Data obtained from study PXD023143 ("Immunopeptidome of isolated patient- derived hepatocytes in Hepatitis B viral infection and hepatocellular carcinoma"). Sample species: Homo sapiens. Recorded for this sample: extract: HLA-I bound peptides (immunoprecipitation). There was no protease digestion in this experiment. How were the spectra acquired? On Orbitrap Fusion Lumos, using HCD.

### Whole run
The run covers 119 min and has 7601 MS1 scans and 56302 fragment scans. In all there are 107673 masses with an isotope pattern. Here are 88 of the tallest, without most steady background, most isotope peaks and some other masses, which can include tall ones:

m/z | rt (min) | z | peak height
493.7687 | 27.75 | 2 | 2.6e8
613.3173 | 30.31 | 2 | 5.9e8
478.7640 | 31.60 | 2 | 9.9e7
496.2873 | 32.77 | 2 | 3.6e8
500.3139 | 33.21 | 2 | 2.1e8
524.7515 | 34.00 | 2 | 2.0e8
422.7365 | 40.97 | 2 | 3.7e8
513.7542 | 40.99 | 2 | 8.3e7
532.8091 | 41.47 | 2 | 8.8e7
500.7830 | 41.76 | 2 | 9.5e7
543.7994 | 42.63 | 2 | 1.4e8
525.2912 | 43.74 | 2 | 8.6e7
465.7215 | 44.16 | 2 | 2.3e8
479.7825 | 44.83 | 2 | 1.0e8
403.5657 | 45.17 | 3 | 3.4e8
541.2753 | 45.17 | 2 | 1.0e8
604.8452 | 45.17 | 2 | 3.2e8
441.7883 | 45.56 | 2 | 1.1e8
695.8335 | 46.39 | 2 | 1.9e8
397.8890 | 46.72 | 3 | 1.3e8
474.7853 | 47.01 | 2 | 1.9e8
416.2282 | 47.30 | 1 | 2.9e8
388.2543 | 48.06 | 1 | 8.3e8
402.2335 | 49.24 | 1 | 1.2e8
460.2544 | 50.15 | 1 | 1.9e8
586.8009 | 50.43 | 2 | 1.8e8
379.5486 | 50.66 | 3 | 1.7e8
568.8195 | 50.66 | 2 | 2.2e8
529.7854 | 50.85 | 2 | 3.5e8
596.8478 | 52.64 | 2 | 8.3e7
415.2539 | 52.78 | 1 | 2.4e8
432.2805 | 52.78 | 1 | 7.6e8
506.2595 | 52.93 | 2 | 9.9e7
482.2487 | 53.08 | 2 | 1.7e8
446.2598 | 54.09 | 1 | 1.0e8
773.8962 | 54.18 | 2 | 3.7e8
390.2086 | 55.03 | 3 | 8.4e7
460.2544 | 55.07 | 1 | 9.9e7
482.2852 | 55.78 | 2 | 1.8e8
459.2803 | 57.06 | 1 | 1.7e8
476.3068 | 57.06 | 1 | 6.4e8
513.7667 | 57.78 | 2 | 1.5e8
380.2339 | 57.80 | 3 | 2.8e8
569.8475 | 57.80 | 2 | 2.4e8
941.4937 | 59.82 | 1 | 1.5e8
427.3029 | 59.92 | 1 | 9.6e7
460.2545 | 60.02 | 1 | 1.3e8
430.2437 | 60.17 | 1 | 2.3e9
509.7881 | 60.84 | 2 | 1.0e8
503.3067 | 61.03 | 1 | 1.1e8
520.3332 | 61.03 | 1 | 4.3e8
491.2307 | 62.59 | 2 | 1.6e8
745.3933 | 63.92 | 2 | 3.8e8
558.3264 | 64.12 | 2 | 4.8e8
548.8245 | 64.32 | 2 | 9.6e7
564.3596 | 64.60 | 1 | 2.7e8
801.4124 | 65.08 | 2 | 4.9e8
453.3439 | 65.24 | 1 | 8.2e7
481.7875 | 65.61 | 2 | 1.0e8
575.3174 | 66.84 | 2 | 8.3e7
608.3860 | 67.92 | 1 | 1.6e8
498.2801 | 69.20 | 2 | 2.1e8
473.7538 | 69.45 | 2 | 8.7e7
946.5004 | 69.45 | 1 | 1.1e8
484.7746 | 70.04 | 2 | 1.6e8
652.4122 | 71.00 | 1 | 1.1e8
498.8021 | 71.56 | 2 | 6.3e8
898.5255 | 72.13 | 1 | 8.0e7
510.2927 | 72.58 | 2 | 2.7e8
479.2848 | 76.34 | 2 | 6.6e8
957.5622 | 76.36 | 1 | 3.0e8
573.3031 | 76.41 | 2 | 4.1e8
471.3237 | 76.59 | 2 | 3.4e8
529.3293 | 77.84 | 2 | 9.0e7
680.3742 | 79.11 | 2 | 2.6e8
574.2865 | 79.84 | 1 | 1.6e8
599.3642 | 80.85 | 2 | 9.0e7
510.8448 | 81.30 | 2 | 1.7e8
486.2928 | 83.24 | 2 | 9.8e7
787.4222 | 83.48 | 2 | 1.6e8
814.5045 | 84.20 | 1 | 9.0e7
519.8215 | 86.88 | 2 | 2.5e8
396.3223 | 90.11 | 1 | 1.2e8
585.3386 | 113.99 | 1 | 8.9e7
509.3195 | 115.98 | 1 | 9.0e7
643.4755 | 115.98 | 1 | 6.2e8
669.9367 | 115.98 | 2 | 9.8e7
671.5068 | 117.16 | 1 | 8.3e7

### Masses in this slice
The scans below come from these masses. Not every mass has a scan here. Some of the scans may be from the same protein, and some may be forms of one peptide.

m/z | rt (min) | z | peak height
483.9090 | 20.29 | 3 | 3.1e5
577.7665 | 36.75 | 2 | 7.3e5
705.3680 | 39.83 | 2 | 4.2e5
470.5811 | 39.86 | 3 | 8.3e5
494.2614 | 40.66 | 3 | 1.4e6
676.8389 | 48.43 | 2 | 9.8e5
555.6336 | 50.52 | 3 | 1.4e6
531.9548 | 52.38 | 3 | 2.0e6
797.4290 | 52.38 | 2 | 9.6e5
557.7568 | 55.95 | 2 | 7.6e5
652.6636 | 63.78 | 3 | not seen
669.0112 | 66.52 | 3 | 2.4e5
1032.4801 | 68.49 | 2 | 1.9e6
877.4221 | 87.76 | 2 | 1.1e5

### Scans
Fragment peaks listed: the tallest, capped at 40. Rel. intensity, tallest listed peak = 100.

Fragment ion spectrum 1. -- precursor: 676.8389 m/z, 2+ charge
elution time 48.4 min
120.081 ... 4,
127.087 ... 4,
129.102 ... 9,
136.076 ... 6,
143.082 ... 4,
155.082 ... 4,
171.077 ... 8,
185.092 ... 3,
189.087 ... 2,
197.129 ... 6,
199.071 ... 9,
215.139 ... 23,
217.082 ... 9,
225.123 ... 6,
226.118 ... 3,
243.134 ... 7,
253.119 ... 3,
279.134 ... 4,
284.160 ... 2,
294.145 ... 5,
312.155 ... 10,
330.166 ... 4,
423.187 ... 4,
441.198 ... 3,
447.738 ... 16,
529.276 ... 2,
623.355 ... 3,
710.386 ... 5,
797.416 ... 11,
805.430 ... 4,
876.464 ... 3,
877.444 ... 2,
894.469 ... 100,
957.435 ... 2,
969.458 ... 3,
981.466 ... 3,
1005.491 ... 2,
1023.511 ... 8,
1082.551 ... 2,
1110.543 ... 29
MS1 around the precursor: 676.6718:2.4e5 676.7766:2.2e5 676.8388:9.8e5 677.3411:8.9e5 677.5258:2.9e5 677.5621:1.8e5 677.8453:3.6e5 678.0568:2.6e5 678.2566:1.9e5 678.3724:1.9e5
Peaks accounted for:
mz,ion
136.08,immonium Y
171.08,internal ST-H2O
185.09,internal PS
189.09,internal ST
199.07,internal SE-H2O
215.14,a2+
217.08,internal SE
225.12,b2-H2O+
243.13,b2+
253.12,y2+
312.16,b3-H2O+
330.17,b3+
441.20,b4-H2O+
447.74,y8++
529.28,internal PSSTR
623.36,y5+
710.39,y6+
797.42,y7+
876.46,y8-H2O+
877.44,y8-NH3+
894.47,y8+
969.46,b9-H2O+
1023.51,y9+
1082.55,b10-H2O+
1110.54,y10+
Peptide matches:
  ELSEPSSTRIYA [99%]
Protein: Carbamoyl-phosphate synthase [ammonia], mitochondrial (CPS1, P31327)

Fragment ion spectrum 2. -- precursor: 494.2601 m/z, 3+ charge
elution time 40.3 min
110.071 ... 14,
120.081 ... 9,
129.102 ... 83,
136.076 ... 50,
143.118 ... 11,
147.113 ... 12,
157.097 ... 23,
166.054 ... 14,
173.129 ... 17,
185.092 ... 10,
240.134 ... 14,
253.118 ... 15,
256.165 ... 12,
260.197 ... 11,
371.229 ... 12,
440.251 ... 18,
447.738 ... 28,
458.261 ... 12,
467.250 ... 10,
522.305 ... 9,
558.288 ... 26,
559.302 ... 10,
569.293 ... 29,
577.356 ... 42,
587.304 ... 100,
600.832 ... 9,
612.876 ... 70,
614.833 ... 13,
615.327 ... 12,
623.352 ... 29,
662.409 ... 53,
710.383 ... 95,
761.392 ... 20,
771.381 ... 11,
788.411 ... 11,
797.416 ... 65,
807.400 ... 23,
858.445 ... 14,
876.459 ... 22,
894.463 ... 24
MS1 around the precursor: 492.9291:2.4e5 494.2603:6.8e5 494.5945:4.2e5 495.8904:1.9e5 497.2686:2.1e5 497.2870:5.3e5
Relative to scan 1, the neutral mass is about 128.10 Da heavier. Shared peaks include that scan's y2+, y5+, y6+, y7+, y8+ and y8++. Shifted by that mass: that scan's b2+ to 371.23 (b3+ here), b3+ to 458.26 (b4+ here).
Peaks accounted for:
mz,ion
136.08,immonium Y
157.10,internal PS-CO
185.09,internal PS
240.13,b2-H2O+
253.12,y2+
371.23,b3+
440.25,b4-H2O+
447.74,y8++
458.26,b4+
522.31,y4+
558.29,b10++
569.29,b5-H2O+
587.30,b5+
614.83,b11++
623.35,y5+
710.38,y6+
771.38,b7+
797.42,y7+
876.46,y8-H2O+
894.46,y8+
Peptide matches:
  KELSEPSSTRIYA [99%]
Protein: Carbamoyl-phosphate synthase [ammonia], mitochondrial (CPS1, P31327)

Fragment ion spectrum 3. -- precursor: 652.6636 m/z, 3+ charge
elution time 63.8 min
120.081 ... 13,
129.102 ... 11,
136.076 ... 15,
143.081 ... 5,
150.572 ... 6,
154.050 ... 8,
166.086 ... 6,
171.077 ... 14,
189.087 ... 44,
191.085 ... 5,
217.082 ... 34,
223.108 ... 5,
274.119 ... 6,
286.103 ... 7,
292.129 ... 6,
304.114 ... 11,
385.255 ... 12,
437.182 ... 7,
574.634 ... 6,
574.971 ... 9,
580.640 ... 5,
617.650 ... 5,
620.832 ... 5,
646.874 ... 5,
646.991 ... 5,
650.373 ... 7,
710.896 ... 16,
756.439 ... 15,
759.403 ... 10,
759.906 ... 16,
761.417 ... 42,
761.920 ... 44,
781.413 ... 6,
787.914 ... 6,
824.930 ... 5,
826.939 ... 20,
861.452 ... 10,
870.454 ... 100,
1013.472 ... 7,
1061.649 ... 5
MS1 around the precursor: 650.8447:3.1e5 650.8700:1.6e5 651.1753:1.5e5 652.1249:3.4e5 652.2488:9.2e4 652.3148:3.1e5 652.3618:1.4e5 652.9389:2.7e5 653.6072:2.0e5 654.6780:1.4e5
Peaks accounted for:
mz,ion
120.08,immonium F
166.09,y1+
189.09,a2+
217.08,b2+
223.11,y2+
286.10,b3-H2O+
304.11,b3+
580.64,y15+++
646.99,p-NH3+++
710.90,y12++
761.42,y13++
761.92,y13++ 13C
826.94,y14++
861.45,y15-H2O++
870.45,y15++
1061.65,y9+
Peptide matches:
  SESMTEETLKRAKEIGF [90%]
Protein: Carbamoyl-phosphate synthase [ammonia], mitochondrial (CPS1, P31327)

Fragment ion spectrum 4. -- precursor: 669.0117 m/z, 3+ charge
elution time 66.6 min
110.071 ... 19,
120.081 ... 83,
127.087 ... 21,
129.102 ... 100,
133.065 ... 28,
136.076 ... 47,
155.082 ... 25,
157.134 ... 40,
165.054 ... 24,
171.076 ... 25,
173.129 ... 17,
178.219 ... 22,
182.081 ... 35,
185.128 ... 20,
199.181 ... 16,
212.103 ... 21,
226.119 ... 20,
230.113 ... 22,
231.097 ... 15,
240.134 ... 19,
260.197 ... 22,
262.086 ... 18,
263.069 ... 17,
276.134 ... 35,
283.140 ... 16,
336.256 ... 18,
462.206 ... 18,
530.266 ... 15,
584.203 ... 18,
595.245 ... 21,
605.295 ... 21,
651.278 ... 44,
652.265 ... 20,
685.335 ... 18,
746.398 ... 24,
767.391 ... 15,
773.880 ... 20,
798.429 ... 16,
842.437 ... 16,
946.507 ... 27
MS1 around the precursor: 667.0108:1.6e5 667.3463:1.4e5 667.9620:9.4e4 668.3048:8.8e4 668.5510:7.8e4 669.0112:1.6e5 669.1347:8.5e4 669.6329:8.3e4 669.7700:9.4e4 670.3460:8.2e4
Peaks accounted for:
mz,ion
157.13,a2+
185.13,b2+
260.20,y2+
530.27,b10++
746.40,y6+
798.43,b8+
842.44,y7-NH3+
946.51,y8+
Peptide matches:
  AIAKAIDDNM(ox)SLDEIEKL [90%]
Protein: Carbamoyl-phosphate synthase [ammonia], mitochondrial (CPS1, P31327)

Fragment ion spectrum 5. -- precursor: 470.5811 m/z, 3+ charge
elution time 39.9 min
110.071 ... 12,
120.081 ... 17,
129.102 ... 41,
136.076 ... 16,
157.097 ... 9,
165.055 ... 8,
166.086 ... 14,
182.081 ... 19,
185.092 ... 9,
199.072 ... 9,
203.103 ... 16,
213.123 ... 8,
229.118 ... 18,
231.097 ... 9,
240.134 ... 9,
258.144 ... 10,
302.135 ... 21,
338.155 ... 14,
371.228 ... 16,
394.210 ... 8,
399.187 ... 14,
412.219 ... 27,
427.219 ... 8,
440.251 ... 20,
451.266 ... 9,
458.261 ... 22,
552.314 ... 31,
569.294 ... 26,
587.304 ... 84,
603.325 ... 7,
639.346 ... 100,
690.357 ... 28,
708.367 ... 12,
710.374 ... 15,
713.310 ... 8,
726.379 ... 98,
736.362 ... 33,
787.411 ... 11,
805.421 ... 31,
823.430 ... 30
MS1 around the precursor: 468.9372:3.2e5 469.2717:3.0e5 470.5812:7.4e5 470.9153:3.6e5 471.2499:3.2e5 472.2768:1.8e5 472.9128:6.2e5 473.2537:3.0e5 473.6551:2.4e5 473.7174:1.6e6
Relative to scan 2, this peptide measures about 71.04 Da lighter. The peaks in common include that scan's b3+, b4+ and b5+. Shifted by that mass: scan 2's y2+ to 182.08 (y1+ here), y4+ to 451.27 (y3+ here), y5+ to 552.31 (y4+ here), y6+ to 639.35 (y5+ here), y7+ to 726.38 (y6+ here).
Peaks accounted for:
mz,ion
136.08,immonium Y
157.10,internal PS-CO
182.08,y1+
185.09,internal PS
240.13,b2-H2O+
258.14,b2+
371.23,b3+
412.22,y7++
427.22,internal LSEP
440.25,b4-H2O+
451.27,y3+
458.26,b4+
552.31,y4+
569.29,b5-H2O+
587.30,b5+
639.35,y5+
708.37,y6-H2O+
726.38,y6+
805.42,y7-H2O+
823.43,y7+
Peptide matches:
  KELSEPSSTRIY [99%]
Protein: Carbamoyl-phosphate synthase [ammonia], mitochondrial (CPS1, P31327)

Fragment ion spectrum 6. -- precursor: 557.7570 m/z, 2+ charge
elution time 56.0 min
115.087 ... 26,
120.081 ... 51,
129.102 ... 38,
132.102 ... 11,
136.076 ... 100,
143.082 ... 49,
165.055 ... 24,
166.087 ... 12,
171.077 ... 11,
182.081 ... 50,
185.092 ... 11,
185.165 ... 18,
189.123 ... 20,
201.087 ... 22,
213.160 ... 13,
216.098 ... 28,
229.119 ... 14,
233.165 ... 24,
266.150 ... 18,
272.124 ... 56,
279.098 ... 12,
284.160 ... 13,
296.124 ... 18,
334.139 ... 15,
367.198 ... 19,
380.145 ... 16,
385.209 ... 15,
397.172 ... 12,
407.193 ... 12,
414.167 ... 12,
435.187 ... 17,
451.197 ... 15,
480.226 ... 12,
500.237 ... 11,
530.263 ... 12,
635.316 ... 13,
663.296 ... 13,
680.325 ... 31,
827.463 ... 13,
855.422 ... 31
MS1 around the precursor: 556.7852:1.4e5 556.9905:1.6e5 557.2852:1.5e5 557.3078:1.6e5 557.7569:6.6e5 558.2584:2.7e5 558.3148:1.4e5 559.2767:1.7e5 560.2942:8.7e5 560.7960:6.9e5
Peaks accounted for:
mz,ion
115.09,a2+
136.08,immonium Y
143.08,b2+
182.08,y1+
185.09,internal PS
201.09,internal AE
216.10,internal TN
266.15,internal PSV-H2O
272.12,b3+
279.10,y2-NH3+
284.16,internal PSV
296.12,y2+
380.15,y3-NH3+
385.21,internal PSVT
397.17,y3+
407.19,a4+
435.19,b4+
663.30,y6-NH3+
680.33,y6+
Peptide matches:
  AAEYPSVTNY [99%]
Protein: Carbamoyl-phosphate synthase [ammonia], mitochondrial (CPS1, P31327)

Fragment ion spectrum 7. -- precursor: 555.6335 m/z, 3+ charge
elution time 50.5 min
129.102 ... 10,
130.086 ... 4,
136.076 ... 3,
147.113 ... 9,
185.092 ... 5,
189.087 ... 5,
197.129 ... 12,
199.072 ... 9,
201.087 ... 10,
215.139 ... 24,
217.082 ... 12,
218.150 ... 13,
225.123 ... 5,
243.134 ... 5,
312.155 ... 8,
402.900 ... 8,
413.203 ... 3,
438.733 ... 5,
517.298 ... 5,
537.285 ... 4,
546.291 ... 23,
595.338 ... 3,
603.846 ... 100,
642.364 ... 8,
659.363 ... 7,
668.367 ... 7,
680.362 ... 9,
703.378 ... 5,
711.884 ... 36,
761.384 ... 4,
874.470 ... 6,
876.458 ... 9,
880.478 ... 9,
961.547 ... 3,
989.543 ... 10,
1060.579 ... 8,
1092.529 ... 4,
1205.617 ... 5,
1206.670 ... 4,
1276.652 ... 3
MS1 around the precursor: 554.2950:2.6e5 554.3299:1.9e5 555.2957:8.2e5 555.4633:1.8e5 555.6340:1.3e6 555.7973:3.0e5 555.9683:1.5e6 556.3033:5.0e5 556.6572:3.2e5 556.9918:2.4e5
Peaks accounted for:
mz,ion
129.10,y1-H2O+
130.09,y1-NH3+
136.08,immonium Y
147.11,y1+
185.09,internal PS
189.09,internal ST
199.07,internal SE-H2O
215.14,a2+
217.08,internal SE
218.15,y2+
225.12,b2-H2O+
243.13,b2+
312.16,b3-H2O+
595.34,y11-NH3++
603.85,y11++
659.36,y12-H2O++
668.37,y12++
711.88,y13++
Peptide matches:
  ELSEPSSTRIYAIAK [90%]
Protein: Carbamoyl-phosphate synthase [ammonia], mitochondrial (CPS1, P31327)

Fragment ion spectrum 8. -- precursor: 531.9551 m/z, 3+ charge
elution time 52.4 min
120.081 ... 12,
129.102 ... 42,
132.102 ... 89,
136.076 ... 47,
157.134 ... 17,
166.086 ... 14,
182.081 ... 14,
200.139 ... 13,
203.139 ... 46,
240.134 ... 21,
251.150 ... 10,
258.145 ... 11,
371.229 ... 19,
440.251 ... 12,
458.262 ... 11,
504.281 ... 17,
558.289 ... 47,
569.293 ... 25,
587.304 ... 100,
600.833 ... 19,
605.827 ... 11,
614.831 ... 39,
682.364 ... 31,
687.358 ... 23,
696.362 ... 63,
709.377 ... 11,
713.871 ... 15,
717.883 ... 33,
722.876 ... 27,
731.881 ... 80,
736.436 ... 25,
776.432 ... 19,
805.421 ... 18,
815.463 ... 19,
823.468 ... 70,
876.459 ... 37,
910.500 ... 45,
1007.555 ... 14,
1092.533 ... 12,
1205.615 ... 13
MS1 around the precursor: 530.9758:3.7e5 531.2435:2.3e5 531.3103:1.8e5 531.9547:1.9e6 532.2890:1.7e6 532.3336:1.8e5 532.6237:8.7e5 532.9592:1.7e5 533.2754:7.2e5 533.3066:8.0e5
Compared with scan 2, the neutral mass is about 113.09 Da heavier. The peaks in common include scan 2's b3+, b4+, b5+, b10++ and b11++. Moved by the same mass, divided by the ion's charge: scan 2's y5+ to 736.44 (y6+ here), y6+ to 823.47 (y7+ here), y7+ to 910.50 (y8+ here), y8+ to 1007.56 (y9+ here), y8++ to 504.28 (y9++ here).
Peaks accounted for:
mz,ion
132.10,y1+
136.08,immonium Y
203.14,y2+
240.13,b2-H2O+
258.15,b2+
371.23,b3+
440.25,b4-H2O+
458.26,b4+
504.28,y9++
558.29,b10++
569.29,b5-H2O+
587.30,b5+
605.83,b11-H2O++
614.83,b11++
687.36,b12-H2O++
696.36,b12++
722.88,b13-H2O++
731.88,b13++
736.44,y6+
823.47,y7+
910.50,y8+
1007.56,y9+
1205.62,y11-H2O+
Peptide matches:
  KELSEPSSTRIYAI [99%]
Protein: Carbamoyl-phosphate synthase [ammonia], mitochondrial (CPS1, P31327)

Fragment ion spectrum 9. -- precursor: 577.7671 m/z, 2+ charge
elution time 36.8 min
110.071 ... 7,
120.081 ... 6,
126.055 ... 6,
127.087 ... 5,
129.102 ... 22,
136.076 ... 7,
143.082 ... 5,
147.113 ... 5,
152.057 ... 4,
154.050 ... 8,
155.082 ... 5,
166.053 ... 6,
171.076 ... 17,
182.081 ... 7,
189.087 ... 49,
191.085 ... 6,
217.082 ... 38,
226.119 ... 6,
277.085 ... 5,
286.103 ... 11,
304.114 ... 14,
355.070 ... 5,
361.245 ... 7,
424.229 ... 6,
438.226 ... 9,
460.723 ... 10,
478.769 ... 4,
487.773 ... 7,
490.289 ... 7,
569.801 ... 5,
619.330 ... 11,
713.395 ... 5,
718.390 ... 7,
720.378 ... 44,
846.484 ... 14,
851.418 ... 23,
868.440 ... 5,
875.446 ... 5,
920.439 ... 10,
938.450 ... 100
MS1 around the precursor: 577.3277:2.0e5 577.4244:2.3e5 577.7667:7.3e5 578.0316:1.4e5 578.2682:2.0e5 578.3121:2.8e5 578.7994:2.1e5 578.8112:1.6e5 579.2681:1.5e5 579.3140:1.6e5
Peaks accounted for:
mz,ion
129.10,y1-H2O+
147.11,y1+
189.09,a2+
217.08,b2+
286.10,b3-H2O+
304.11,b3+
361.25,y3+
460.72,y8-H2O++
490.29,y4+
619.33,y5+
720.38,y6+
851.42,y7+
920.44,y8-H2O+
938.45,y8+
Peptide matches:
  SESMTEETLK [99%]
Protein: Carbamoyl-phosphate synthase [ammonia], mitochondrial (CPS1, P31327)

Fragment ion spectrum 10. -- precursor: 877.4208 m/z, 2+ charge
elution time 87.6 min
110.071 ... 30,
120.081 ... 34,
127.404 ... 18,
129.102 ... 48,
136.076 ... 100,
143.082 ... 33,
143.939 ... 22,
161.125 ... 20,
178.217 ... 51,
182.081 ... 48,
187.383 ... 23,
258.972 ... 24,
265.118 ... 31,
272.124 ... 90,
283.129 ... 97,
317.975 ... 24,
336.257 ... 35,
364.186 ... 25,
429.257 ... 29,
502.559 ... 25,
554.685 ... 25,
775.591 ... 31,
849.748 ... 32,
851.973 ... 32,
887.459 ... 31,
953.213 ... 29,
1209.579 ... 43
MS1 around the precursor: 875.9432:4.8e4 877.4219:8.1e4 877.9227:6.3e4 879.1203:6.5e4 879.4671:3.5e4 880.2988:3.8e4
Relative to scan 6, this peptide measures about 639.33 Da heavier. Recurring here: scan 6's b2+, b3+ and y1+.
Peaks accounted for:
mz,ion
136.08,immonium Y
143.08,b2+
182.08,y1+
265.12,y2-H2O+
272.12,b3+
283.13,y2+
364.19,y3-H2O+
1209.58,b11+
Peptide matches:
  AAEYPSVTNYLYVTY [90%]
Protein: Carbamoyl-phosphate synthase [ammonia], mitochondrial (CPS1, P31327)

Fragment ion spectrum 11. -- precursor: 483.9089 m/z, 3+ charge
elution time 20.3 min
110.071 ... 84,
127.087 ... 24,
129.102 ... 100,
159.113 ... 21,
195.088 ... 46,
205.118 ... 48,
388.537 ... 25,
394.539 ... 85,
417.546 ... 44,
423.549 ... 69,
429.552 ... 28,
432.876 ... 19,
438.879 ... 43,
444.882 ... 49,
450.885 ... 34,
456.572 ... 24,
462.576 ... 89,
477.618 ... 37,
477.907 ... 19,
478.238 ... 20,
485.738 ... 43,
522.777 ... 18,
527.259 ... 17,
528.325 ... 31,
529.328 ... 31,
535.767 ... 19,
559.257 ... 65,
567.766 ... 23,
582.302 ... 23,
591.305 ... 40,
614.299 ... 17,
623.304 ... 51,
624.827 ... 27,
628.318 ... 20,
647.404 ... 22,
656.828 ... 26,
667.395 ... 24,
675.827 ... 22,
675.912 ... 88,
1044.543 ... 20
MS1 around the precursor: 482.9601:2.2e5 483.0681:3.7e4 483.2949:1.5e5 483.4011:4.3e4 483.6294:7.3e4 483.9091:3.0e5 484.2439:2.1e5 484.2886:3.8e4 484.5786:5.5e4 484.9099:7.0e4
Peaks accounted for:
mz,ion
110.07,immonium H
195.09,b2+
205.12,y2+
462.58,p-CH4SO+++
477.91,p-H2O+++
478.24,p-NH3+++
485.74,b10++
559.26,b11++
614.30,b12-H2O++
623.30,b12++
624.83,y13-CH4SO++
628.32,y12++
656.83,y13++
Peptide matches:
  HGTSSRIGSSM(ox)KSV [90%]
Protein: Carbamoyl-phosphate synthase [ammonia], mitochondrial (CPS1, P31327)

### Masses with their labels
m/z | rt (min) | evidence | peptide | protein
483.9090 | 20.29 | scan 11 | HGTSSRIGSSM(ox)KSV | CPS1
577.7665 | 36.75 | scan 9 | SESMTEETLK | CPS1
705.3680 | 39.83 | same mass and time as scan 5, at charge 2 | KELSEPSSTRIY | CPS1
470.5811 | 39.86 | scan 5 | KELSEPSSTRIY | CPS1
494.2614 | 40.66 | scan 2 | KELSEPSSTRIYA | CPS1
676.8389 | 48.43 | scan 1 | ELSEPSSTRIYA | CPS1
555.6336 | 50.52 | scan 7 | ELSEPSSTRIYAIAK | CPS1
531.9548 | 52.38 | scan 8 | KELSEPSSTRIYAI | CPS1
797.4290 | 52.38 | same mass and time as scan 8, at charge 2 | KELSEPSSTRIYAI | CPS1
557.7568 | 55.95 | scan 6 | AAEYPSVTNY | CPS1
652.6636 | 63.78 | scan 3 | SESMTEETLKRAKEIGF | CPS1
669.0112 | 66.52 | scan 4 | AIAKAIDDNM(ox)SLDEIEKL | CPS1
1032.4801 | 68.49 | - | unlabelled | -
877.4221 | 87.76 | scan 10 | AAEYPSVTNYLYVTY | CPS1

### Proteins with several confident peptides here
- Scans 1, 2, 3, 4, 5, 6, 7, 8, 9, 10 and 11: 11 peptides of Carbamoyl-phosphate synthase [ammonia], mitochondrial (CPS1, P31327). These scans cover residues 782-795, 841-870, 896-912 and 948-962 of its 1500 residues.